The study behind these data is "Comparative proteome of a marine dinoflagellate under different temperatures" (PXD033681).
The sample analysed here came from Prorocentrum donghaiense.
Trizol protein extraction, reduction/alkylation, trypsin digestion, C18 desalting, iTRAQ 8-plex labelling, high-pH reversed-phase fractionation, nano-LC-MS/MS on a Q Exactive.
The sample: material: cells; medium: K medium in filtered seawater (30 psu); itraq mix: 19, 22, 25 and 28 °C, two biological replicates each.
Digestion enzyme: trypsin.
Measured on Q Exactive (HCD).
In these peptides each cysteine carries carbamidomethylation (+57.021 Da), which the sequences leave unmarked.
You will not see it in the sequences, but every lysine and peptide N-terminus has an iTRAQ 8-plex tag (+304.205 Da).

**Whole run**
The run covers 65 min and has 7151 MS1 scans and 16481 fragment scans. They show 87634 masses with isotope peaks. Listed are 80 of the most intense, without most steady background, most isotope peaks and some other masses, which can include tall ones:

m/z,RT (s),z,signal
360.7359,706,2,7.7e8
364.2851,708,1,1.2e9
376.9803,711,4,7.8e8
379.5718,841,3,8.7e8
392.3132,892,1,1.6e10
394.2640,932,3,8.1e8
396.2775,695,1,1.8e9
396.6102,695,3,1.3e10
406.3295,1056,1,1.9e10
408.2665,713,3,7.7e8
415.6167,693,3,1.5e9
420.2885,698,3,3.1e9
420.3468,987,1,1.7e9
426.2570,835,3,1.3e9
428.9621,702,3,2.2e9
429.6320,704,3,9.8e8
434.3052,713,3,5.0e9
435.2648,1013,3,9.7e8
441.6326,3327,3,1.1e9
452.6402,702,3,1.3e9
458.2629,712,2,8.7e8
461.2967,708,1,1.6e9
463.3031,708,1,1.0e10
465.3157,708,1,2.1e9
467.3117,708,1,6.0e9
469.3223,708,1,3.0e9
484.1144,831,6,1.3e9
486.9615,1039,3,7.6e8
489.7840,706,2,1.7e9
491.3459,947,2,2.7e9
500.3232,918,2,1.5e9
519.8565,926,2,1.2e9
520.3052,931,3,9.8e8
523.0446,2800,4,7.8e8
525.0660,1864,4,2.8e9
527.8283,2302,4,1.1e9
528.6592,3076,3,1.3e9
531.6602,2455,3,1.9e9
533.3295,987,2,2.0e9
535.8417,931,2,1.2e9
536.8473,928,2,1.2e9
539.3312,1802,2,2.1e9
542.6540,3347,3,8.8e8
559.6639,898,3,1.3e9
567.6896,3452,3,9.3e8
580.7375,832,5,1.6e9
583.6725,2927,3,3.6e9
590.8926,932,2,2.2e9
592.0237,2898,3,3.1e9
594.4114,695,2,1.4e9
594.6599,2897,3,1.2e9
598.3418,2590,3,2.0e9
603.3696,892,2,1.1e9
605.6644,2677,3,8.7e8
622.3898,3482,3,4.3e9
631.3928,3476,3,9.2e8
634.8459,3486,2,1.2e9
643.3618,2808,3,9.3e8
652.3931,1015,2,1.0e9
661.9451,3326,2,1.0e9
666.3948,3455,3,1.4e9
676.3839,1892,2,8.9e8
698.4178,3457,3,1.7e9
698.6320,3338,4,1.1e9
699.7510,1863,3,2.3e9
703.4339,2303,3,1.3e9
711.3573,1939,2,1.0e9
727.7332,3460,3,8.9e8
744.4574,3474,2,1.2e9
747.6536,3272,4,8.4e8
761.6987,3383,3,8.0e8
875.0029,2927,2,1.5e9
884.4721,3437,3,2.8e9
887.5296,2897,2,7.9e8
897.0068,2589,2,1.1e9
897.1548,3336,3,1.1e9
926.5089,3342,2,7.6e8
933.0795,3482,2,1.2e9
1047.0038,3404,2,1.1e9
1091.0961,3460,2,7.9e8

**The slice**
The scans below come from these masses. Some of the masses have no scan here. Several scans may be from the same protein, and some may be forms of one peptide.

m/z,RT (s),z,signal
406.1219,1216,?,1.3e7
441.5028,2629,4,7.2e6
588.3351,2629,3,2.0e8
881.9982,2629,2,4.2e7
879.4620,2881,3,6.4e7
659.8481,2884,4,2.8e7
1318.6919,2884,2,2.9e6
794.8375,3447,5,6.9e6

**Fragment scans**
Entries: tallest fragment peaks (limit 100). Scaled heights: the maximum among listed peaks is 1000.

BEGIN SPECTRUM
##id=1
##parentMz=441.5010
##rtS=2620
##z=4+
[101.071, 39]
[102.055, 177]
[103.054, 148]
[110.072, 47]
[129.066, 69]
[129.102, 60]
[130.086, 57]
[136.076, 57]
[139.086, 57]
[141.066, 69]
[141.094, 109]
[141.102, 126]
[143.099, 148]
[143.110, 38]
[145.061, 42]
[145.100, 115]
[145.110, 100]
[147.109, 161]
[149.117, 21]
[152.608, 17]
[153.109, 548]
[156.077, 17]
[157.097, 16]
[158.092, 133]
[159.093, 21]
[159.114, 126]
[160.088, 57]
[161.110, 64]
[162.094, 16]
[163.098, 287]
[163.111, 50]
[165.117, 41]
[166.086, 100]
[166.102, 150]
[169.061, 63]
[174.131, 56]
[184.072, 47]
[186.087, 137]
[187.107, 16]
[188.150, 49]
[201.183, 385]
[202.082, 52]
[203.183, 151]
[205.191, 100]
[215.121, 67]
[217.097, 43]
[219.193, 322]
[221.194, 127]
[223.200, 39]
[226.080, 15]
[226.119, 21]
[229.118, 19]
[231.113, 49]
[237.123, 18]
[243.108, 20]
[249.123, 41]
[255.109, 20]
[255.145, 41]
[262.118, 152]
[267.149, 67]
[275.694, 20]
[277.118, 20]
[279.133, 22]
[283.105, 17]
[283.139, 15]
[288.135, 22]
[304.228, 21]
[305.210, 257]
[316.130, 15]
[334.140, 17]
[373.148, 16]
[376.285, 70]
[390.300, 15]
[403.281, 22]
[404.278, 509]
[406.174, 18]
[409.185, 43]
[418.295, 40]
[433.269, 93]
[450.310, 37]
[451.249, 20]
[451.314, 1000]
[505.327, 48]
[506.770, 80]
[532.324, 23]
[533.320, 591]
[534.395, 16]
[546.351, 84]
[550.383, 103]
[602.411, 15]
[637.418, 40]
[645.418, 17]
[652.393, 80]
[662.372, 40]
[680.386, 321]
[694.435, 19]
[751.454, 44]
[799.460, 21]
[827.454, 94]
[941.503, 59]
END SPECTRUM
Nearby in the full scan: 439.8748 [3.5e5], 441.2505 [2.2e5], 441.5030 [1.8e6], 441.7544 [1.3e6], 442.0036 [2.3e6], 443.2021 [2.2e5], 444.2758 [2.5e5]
Rank 1: VEFFNAGGSVK, 0.99
Protein: Tryptophan synthase beta chain-like PALP domain-containing protein (PCOR1329_LOCUS29382, A0ABN9SG27, Prorocentrum cordatum)
Ions assigned: imm. E = 102.055; GGS-H2O internal = 184.072; AGG internal = 186.087; GGS internal = 202.082; NAG internal = 243.108; y2++ = 275.694; cleaved tag = 305.210; a1 = 376.285; b1 = 404.278; FFN internal = 409.185; y1 = 451.314; a2 = 505.327; b2 = 533.320; y2 = 550.383; y3 = 637.418; a3 = 652.393; b3-H2O = 662.372; b3 = 680.386; y4 = 694.435; y5 = 751.454; a4 = 799.460; b4 = 827.454; b5 = 941.503

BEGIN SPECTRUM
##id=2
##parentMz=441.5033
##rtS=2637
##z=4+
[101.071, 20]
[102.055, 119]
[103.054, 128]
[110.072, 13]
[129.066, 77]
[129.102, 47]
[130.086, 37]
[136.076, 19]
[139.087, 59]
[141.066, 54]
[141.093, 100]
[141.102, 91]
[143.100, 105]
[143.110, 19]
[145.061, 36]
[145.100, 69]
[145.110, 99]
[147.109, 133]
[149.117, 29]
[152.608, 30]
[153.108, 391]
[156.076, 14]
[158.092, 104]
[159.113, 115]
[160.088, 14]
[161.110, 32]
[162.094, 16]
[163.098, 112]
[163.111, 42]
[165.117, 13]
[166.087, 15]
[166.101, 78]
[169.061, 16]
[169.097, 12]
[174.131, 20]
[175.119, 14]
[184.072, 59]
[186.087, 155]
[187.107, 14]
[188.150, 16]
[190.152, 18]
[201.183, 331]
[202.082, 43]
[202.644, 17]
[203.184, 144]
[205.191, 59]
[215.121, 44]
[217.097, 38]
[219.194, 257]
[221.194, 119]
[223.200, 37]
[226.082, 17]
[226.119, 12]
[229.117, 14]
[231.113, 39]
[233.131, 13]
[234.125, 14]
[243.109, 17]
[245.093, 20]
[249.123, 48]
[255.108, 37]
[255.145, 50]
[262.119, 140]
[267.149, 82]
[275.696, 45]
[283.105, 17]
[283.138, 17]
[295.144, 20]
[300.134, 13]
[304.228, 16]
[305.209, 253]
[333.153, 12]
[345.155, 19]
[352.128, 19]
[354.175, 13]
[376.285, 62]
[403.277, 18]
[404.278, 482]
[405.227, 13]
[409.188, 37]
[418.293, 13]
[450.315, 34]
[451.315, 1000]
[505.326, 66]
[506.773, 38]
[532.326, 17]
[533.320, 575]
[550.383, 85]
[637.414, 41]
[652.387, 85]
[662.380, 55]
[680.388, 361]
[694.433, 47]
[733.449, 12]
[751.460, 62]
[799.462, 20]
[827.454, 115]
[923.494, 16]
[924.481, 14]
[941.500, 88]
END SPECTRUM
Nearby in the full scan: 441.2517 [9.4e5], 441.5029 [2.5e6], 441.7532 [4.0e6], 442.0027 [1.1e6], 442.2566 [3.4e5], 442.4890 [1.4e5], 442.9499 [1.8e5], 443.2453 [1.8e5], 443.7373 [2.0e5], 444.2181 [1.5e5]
Same precursor as scan 1 and at about the same time. Recurring here: that scan's b4, b5, y1, y2, y2++, y3, y4 and y5.
Rank 1: VEFFNAGGSVK, 0.99
Protein: Tryptophan synthase beta chain-like PALP domain-containing protein (PCOR1329_LOCUS29382, A0ABN9SG27, Prorocentrum cordatum)
Ions assigned: AG-CO internal = 101.071; imm. E = 102.055; AG internal = 129.066; GS internal = 145.061; NA-CO internal = 158.092; SV-CO internal = 159.113; SV-H2O internal = 169.097; GGS-H2O internal = 184.072; NA internal = 186.087; SV internal = 187.107; GGS internal = 202.082; NAG internal = 243.109; FN internal = 262.119; FF-CO internal = 267.149; y2++ = 275.696; FF internal = 295.144; cleaved tag = 305.209; FNA internal = 333.153; a1 = 376.285; b1 = 404.278; FFN internal = 409.188; y1 = 451.315; a2 = 505.326; b2 = 533.320; y2 = 550.383; y3 = 637.414; a3 = 652.387; b3-H2O = 662.380; b3 = 680.388; y4 = 694.433; y5-H2O = 733.449; y5 = 751.460; a4 = 799.462; b4 = 827.454; b5-H2O = 923.494; b5 = 941.500

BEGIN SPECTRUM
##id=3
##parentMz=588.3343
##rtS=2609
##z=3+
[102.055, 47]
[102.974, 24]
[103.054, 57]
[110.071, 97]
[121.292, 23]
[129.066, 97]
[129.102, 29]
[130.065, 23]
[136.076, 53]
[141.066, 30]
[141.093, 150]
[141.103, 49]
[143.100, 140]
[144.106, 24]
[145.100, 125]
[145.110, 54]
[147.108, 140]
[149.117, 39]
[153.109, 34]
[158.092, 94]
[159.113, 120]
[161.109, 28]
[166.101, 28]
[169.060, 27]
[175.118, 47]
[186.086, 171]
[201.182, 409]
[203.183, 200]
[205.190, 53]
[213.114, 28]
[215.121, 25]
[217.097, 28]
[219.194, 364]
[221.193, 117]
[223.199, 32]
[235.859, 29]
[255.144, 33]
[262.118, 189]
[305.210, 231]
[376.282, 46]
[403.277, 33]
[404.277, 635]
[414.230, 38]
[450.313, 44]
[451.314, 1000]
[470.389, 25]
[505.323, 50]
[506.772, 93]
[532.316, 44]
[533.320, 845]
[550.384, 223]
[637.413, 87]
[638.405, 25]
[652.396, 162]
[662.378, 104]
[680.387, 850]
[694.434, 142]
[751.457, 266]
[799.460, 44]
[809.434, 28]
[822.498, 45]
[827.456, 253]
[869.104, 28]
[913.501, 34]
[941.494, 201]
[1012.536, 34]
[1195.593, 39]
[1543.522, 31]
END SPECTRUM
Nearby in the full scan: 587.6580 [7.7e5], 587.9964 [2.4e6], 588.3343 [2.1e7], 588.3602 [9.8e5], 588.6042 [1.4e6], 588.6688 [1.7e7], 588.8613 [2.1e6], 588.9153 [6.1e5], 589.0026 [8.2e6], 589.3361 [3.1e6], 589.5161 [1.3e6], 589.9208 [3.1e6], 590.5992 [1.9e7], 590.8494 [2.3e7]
Same neutral mass as scan 2, at another charge and at about the same time. Shared peaks include that scan's b3, b4, b5, y1, y2, y3, y4 and y5.
Rank 1: VEFFNAGGSVK, 0.99
Protein: Tryptophan synthase beta chain-like PALP domain-containing protein (PCOR1329_LOCUS29382, A0ABN9SG27, Prorocentrum cordatum)
Ions assigned: imm. E = 102.055; AG internal = 129.066; NA-CO internal = 158.092; NA internal = 186.086; FN internal = 262.118; cleaved tag = 305.210; a1 = 376.282; b1 = 404.277; y1 = 451.314; a2 = 505.323; b2 = 533.320; y2 = 550.384; y3 = 637.413; a3 = 652.396; b3-H2O = 662.378; b3 = 680.387; y4 = 694.434; y5 = 751.457; a4 = 799.460; b4-H2O = 809.434; y6 = 822.498; b4 = 827.456; a5 = 913.501; b5 = 941.494; b6 = 1012.536; b9-H2O = 1195.593

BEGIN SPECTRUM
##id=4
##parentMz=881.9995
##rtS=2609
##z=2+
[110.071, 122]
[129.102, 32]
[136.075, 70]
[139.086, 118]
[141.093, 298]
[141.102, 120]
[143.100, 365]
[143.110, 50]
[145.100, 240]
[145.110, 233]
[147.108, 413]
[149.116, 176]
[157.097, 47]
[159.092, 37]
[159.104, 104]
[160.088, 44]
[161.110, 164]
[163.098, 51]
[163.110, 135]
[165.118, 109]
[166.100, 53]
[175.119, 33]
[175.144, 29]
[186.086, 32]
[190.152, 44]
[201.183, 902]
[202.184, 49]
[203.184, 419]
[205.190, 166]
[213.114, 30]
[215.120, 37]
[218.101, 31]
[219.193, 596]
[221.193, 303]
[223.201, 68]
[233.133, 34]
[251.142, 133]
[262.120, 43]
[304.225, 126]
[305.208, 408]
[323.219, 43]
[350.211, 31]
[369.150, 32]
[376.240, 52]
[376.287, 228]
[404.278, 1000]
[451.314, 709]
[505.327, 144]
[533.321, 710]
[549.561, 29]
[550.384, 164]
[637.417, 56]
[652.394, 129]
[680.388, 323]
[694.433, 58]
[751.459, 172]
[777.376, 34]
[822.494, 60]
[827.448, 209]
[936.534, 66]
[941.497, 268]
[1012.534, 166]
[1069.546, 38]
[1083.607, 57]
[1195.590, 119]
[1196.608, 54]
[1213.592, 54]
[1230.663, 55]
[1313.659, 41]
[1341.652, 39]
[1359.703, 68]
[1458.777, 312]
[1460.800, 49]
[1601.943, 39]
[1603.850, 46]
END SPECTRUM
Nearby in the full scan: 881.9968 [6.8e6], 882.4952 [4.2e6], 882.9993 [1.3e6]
The same neutral mass as scan 2, at another charge and at about the same time. Recurring here: that scan's b3, b4, b5, y1, y2, y3, y4 and y5.
Rank 1: VEFFNAGGSVK, 0.99
Protein: Tryptophan synthase beta chain-like PALP domain-containing protein (PCOR1329_LOCUS29382, A0ABN9SG27, Prorocentrum cordatum)
Ions assigned: NA internal = 186.086; cleaved tag = 305.208; a1 = 376.287; b1 = 404.278; y1 = 451.314; a2 = 505.327; b2 = 533.321; y2 = 550.384; y3 = 637.417; a3 = 652.394; b3 = 680.388; y4 = 694.433; y5 = 751.459; y6 = 822.494; b4 = 827.448; y7 = 936.534; b5 = 941.497; b6 = 1012.534; b7 = 1069.546; y8 = 1083.607; b9-H2O = 1195.590; b9 = 1213.592; y9 = 1230.663; y10 = 1359.703

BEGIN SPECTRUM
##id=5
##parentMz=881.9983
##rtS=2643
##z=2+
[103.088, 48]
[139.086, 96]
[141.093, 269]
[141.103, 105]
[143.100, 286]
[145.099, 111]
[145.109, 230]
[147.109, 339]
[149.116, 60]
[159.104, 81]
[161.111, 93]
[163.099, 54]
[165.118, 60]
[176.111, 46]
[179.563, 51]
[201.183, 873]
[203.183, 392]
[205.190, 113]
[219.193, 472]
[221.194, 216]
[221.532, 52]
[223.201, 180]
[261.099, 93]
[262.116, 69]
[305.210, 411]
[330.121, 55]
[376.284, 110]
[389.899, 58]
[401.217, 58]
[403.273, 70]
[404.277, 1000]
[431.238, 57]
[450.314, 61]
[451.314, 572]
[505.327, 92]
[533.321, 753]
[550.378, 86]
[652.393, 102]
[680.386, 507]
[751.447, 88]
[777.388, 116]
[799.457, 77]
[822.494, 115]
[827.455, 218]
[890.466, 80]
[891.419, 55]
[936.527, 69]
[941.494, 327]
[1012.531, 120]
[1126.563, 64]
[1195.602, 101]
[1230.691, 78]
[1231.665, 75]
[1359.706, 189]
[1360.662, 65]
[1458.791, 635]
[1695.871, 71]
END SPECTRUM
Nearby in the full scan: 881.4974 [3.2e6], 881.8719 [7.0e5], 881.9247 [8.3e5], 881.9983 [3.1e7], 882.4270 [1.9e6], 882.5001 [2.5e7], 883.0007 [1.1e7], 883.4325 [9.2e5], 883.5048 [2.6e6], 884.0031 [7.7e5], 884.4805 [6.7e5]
The same neutral mass as scan 3, at another charge. Recurring here: that scan's b3, b4, b5, b6, y1, y2, y5 and y6.
Rank 1: VEFFNAGGSVK, 0.99
Protein: Tryptophan synthase beta chain-like PALP domain-containing protein (PCOR1329_LOCUS29382, A0ABN9SG27, Prorocentrum cordatum)
Ions assigned: FN internal = 262.116; cleaved tag = 305.210; a1 = 376.284; b1 = 404.277; y1 = 451.314; a2 = 505.327; b2 = 533.321; y2 = 550.378; a3 = 652.393; b3 = 680.386; y5 = 751.447; a4 = 799.457; y6 = 822.494; b4 = 827.455; y7 = 936.527; b5 = 941.494; b6 = 1012.531; b8 = 1126.563; b9-H2O = 1195.602; y9 = 1230.691; y10 = 1359.706

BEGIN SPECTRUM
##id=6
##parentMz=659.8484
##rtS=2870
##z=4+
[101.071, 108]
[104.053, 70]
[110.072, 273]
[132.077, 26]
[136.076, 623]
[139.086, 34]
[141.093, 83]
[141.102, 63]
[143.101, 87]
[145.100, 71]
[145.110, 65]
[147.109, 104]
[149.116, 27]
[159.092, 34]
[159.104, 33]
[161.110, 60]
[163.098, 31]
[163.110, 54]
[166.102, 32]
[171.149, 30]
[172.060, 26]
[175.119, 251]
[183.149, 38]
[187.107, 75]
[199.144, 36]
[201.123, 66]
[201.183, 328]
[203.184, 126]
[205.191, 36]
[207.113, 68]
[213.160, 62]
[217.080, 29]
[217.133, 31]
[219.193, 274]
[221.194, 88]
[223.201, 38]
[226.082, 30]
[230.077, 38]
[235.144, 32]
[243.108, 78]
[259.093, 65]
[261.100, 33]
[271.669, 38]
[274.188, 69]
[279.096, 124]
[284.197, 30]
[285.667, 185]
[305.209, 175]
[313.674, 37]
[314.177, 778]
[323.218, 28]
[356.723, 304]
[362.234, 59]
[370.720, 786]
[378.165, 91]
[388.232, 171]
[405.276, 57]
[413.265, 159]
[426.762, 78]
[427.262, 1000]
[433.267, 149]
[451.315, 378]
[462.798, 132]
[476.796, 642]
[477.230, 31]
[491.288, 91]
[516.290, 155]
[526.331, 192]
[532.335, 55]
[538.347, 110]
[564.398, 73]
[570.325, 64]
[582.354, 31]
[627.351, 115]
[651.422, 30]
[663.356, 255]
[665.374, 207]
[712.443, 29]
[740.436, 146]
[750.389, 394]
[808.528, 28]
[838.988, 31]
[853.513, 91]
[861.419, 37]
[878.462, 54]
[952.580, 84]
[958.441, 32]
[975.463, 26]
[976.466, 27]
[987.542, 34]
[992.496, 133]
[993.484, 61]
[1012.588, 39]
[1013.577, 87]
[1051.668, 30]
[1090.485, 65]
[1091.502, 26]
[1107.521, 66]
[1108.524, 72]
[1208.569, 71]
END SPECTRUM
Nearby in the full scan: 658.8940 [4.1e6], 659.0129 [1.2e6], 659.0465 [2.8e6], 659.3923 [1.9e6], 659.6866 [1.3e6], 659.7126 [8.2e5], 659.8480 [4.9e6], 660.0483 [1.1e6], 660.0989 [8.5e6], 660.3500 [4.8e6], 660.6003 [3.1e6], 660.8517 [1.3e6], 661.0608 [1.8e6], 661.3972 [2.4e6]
Rank 1: GAHGIIVVYDVTDNQSFQNVR, 0.99
Protein: Ras-related protein Rab-1A (PCOR1329_LOCUS84119, A0ABN9YAM9, Prorocentrum cordatum)
Ions assigned: imm. Q = 101.071; imm. H = 110.072; imm. Y = 136.076; VV-CO internal = 171.149; y1 = 175.119; VV internal = 199.144; VT internal = 201.123; IV internal = 213.160; TD internal = 217.080; DN internal = 230.077; NQ internal = 243.108; y2 = 274.188; YD internal = 279.096; GII internal = 284.197; b3++ = 285.667; b4++ = 314.177; b1 = 362.234; b5++ = 370.720; VYD internal = 378.165; y3 = 388.232; a2 = 405.276; b6++ = 427.262; b2 = 433.267; b7++ = 476.796; VVYD internal = 477.230; y4 = 516.290; b8++ = 526.331; b3 = 570.325; b4 = 627.351; y5 = 663.356; b10++ = 665.374; a5 = 712.443; b5 = 740.436; y6 = 750.389; b6 = 853.513; y7-NH3 = 861.419; y7 = 878.462; b7 = 952.580; y8-NH3 = 975.463; y8-NH3 isotope = 976.466; y8 = 992.496; b8 = 1051.668; y9-NH3 = 1090.485; y9 = 1107.521; y9 isotope = 1108.524; y10 = 1208.569

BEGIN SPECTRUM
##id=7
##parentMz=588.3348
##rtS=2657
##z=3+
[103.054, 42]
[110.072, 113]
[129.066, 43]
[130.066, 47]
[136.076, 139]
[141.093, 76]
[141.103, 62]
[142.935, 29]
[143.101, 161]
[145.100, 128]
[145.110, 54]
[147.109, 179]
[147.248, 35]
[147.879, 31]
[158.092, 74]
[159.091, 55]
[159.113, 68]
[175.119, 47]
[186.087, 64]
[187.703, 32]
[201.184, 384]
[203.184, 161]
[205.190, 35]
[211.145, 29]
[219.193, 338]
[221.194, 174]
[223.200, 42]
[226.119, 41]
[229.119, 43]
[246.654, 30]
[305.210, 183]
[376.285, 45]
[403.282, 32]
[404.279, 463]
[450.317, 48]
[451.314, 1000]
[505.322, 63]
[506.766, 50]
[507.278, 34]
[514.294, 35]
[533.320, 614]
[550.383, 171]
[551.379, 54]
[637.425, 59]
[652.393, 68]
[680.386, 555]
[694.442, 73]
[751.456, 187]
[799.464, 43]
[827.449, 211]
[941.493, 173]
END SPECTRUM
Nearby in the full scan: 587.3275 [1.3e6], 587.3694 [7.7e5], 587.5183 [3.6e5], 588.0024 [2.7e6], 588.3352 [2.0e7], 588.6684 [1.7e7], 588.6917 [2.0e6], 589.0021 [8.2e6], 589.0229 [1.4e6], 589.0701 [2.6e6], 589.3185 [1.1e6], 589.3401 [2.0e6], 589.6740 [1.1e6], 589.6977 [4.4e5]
Same neutral mass as scan 5, at another charge and at about the same time. The peaks in common include scan 5's b1, b2, b3, b4, b5, y1, y2 and y5.
Rank 1: VEFFNAGGSVK, 0.99
Protein: Tryptophan synthase beta chain-like PALP domain-containing protein (PCOR1329_LOCUS29382, A0ABN9SG27, Prorocentrum cordatum)
Ions assigned: AG internal = 129.066; NA-CO internal = 158.092; NA internal = 186.087; cleaved tag = 305.210; a1 = 376.285; b1 = 404.279; y1 = 451.314; a2 = 505.322; b2 = 533.320; y2 = 550.383; a3 = 652.393; b3 = 680.386; y5 = 751.456; a4 = 799.464; b4 = 827.449; b5 = 941.493

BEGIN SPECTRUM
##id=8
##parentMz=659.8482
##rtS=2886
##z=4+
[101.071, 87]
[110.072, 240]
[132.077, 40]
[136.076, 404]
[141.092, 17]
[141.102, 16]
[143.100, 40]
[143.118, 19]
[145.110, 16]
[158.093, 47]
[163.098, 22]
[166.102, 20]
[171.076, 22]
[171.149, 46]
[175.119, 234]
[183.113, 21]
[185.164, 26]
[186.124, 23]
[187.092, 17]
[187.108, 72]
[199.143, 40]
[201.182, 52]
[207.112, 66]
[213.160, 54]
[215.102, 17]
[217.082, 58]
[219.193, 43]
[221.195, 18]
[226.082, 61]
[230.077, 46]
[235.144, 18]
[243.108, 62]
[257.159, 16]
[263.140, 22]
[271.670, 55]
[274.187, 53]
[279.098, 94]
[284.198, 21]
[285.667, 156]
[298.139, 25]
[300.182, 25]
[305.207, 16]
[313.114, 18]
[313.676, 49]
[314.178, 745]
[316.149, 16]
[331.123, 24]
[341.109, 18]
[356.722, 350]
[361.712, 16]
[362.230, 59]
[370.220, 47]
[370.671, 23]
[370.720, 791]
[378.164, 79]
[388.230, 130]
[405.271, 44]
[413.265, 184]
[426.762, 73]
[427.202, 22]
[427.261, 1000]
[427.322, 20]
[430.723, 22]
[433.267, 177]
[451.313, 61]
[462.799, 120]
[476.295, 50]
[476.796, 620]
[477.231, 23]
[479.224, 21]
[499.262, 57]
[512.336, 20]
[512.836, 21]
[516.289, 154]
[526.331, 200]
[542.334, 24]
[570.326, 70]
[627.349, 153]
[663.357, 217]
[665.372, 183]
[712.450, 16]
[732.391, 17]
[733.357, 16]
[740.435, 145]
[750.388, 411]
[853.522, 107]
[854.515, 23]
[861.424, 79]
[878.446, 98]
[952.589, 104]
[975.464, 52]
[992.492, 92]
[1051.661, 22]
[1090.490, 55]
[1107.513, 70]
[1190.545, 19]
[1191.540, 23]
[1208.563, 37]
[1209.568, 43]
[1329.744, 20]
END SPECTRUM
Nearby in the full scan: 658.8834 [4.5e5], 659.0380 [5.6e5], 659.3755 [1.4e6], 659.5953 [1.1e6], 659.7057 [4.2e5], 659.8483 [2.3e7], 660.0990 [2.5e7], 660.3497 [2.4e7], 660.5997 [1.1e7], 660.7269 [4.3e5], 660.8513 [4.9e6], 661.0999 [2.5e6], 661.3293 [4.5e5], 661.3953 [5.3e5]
The same precursor as scan 6 and at about the same time. Shared peaks include that scan's y3, y4, y5, y6, y7, y8, y9 and y10.
Rank 1: GAHGIIVVYDVTDNQSFQNVR, 0.99
Protein: Ras-related protein Rab-1A (PCOR1329_LOCUS84119, A0ABN9YAM9, Prorocentrum cordatum)
Ions assigned: imm. Q = 101.071; imm. H = 110.072; imm. Y = 136.076; y1-NH3 = 158.093; VV-CO internal = 171.149; y1 = 175.119; IV-CO internal = 185.164; DV-CO internal = 187.108; VV internal = 199.143; IV internal = 213.160; DV internal = 215.102; TD internal = 217.082; DN internal = 230.077; VY-CO internal = 235.144; NQ internal = 243.108; y2-NH3 = 257.159; VY internal = 263.140; y2 = 274.187; YD internal = 279.098; GII internal = 284.198; b3++ = 285.667; DVT-H2O internal = 298.139; TDN-H2O internal = 313.114; b4++ = 314.178; DVT internal = 316.149; TDN internal = 331.123; b5-H2O++ = 361.712; b1 = 362.230; y3-H2O = 370.220; b5++ = 370.720; VYD internal = 378.164; y3 = 388.230; a2 = 405.271; b6++ = 427.261; y7-H2O++ = 430.723; b2 = 433.267; b7++ = 476.796; VVYD internal = 477.231; y4-NH3 = 499.262; y4 = 516.289; b8++ = 526.331; a3 = 542.334; b3 = 570.326; b4 = 627.349; y5 = 663.357; b10++ = 665.372; y6-NH3 = 733.357; b5 = 740.435; y6 = 750.388; b6 = 853.522; y7-NH3 = 861.424; y7 = 878.446; b7 = 952.589; y8-NH3 = 975.464; y8 = 992.492; b8 = 1051.661; y9-NH3 = 1090.490; y9 = 1107.513; y10-H2O = 1190.545; y10-NH3 = 1191.540; y10 = 1208.563; y10 isotope = 1209.568; b10 = 1329.744

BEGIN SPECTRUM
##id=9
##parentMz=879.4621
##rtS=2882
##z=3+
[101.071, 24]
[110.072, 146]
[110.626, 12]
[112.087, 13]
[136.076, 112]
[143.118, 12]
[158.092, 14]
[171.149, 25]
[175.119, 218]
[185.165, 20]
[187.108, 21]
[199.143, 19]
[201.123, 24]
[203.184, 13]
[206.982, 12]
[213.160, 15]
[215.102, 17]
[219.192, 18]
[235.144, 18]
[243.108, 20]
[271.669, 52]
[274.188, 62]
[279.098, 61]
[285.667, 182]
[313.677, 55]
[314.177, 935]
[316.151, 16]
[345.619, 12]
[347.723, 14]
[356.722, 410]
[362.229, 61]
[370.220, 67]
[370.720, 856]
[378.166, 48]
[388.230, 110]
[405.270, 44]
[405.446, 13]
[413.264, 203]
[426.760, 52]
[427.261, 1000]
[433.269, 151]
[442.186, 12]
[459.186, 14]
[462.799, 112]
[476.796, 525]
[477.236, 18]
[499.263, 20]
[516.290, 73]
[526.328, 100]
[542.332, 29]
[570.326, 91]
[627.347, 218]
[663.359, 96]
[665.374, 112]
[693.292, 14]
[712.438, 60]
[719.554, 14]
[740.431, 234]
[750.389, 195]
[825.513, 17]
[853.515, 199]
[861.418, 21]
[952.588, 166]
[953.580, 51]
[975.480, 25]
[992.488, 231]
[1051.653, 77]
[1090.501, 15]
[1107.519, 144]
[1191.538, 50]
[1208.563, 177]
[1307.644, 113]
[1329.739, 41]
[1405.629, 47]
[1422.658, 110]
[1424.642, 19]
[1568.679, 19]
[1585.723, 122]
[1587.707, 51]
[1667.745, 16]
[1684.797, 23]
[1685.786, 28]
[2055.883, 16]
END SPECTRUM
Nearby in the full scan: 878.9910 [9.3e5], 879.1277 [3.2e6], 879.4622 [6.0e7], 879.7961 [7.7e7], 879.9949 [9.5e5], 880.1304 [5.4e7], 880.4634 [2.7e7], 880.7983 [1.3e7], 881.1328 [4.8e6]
The same neutral mass as scan 6, at another charge and at about the same time. Shared peaks include that scan's y2, y3, y4, y5, y6, y8, y9 and y10.
Rank 1: GAHGIIVVYDVTDNQSFQNVR, 0.99
Protein: Ras-related protein Rab-1A (PCOR1329_LOCUS84119, A0ABN9YAM9, Prorocentrum cordatum)
Ions assigned: imm. Q = 101.071; imm. H = 110.072; imm. R-NH3 = 112.087; imm. Y = 136.076; y1-NH3 = 158.092; VV-CO internal = 171.149; y1 = 175.119; IV-CO internal = 185.165; DV-CO internal = 187.108; VV internal = 199.143; VT internal = 201.123; IV internal = 213.160; DV internal = 215.102; NQ internal = 243.108; y2 = 274.188; YD internal = 279.098; b3++ = 285.667; b4++ = 314.177; DVT internal = 316.151; b1 = 362.229; y3-H2O = 370.220; b5++ = 370.720; VYD internal = 378.166; y3 = 388.230; a2 = 405.270; b6++ = 427.261; b2 = 433.269; b7++ = 476.796; VVYD internal = 477.236; y4-NH3 = 499.263; y4 = 516.290; b8++ = 526.328; a3 = 542.332; b3 = 570.326; b4 = 627.347; y5 = 663.359; b10++ = 665.374; a5 = 712.438; b5 = 740.431; y6 = 750.389; b6 = 853.515; y7-NH3 = 861.418; b7 = 952.588; y8 = 992.488; b8 = 1051.653; y9-NH3 = 1090.501; y9 = 1107.519; y10-NH3 = 1191.538; y10 = 1208.563; y11 = 1307.644; b10 = 1329.739; y12-NH3 = 1405.629; y12 = 1422.658; y13-NH3 = 1568.679; y13 = 1585.723; y14-NH3 = 1667.745; y14 = 1684.797; y14 isotope = 1685.786

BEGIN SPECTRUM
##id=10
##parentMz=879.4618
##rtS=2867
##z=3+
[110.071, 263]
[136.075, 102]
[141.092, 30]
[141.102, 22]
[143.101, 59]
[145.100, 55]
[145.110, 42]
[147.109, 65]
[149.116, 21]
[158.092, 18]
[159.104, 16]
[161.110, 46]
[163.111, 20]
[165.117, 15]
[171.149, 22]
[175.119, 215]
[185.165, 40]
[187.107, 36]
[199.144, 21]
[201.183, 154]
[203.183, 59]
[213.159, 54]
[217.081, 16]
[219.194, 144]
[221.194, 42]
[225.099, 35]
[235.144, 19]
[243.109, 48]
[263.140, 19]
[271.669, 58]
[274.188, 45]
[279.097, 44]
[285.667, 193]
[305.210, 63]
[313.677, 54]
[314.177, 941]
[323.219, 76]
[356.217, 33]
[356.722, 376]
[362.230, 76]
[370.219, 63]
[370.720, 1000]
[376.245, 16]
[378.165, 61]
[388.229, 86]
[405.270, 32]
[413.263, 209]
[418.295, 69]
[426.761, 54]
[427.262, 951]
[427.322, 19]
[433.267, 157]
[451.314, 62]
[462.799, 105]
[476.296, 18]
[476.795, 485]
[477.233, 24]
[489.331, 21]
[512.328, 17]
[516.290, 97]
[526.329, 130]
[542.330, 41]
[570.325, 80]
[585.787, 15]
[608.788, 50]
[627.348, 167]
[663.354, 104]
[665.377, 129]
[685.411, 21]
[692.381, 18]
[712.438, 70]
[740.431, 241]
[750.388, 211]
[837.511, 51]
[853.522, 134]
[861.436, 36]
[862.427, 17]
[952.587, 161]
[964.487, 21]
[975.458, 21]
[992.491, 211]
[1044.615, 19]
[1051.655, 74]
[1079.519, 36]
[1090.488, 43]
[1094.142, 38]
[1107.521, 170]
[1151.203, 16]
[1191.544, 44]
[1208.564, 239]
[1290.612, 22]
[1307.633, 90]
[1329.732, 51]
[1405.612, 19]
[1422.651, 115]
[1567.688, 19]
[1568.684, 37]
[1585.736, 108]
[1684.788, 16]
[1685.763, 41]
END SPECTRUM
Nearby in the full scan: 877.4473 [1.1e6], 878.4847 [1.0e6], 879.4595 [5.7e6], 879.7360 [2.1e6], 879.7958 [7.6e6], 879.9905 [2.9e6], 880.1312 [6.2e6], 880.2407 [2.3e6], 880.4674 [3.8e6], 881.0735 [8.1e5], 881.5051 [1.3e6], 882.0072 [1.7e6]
Same neutral mass as scan 8, at another charge and at about the same time. Shared peaks include scan 8's y2, y3, y4, y5, y6, y8, y9 and y10.
Rank 1: GAHGIIVVYDVTDNQSFQNVR, 0.99
Protein: Ras-related protein Rab-1A (PCOR1329_LOCUS84119, A0ABN9YAM9, Prorocentrum cordatum)
Ions assigned: imm. H = 110.071; imm. Y = 136.075; y1-NH3 = 158.092; VV-CO internal = 171.149; y1 = 175.119; IV-CO internal = 185.165; VV internal = 199.144; IV internal = 213.159; TD internal = 217.081; VY-CO internal = 235.144; NQ internal = 243.109; VY internal = 263.140; y2 = 274.188; YD internal = 279.097; b3++ = 285.667; cleaved tag = 305.210; b4++ = 314.177; b1 = 362.230; y3-H2O = 370.219; b5++ = 370.720; VYD internal = 378.165; y3 = 388.229; a2 = 405.270; b6++ = 427.262; b2 = 433.267; b7++ = 476.795; VVYD internal = 477.233; y4 = 516.290; b8++ = 526.329; a3 = 542.330; b3 = 570.325; b4 = 627.348; y5 = 663.354; b10++ = 665.377; a5 = 712.438; b5 = 740.431; y6 = 750.388; b6 = 853.522; b7 = 952.587; y8-NH3 = 975.458; y8 = 992.491; b8 = 1051.655; y9-NH3 = 1090.488; y9 = 1107.521; y10-NH3 = 1191.544; y10 = 1208.564; y11-NH3 = 1290.612; y11 = 1307.633; b10 = 1329.732; y12-NH3 = 1405.612; y12 = 1422.651; y13-H2O = 1567.688; y13-NH3 = 1568.684; y13 = 1585.736; y14 = 1684.788

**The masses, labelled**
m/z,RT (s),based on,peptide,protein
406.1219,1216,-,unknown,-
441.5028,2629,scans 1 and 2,VEFFNAGGSVK,Tryptophan synthase beta chain-like PALP domain-containing protein (A0ABN9SG27)
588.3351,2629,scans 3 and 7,VEFFNAGGSVK,Tryptophan synthase beta chain-like PALP domain-containing protein (A0ABN9SG27)
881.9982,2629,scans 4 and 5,VEFFNAGGSVK,Tryptophan synthase beta chain-like PALP domain-containing protein (A0ABN9SG27)
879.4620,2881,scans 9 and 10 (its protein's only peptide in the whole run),GAHGIIVVYDVTDNQSFQNVR,Ras-related protein Rab-1A (A0ABN9YAM9) (rests on one peptide)
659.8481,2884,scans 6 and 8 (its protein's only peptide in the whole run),GAHGIIVVYDVTDNQSFQNVR,Ras-related protein Rab-1A (A0ABN9YAM9) (rests on one peptide)
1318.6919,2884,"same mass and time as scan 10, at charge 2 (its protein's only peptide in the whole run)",GAHGIIVVYDVTDNQSFQNVR,Ras-related protein Rab-1A (A0ABN9YAM9) (rests on one peptide)
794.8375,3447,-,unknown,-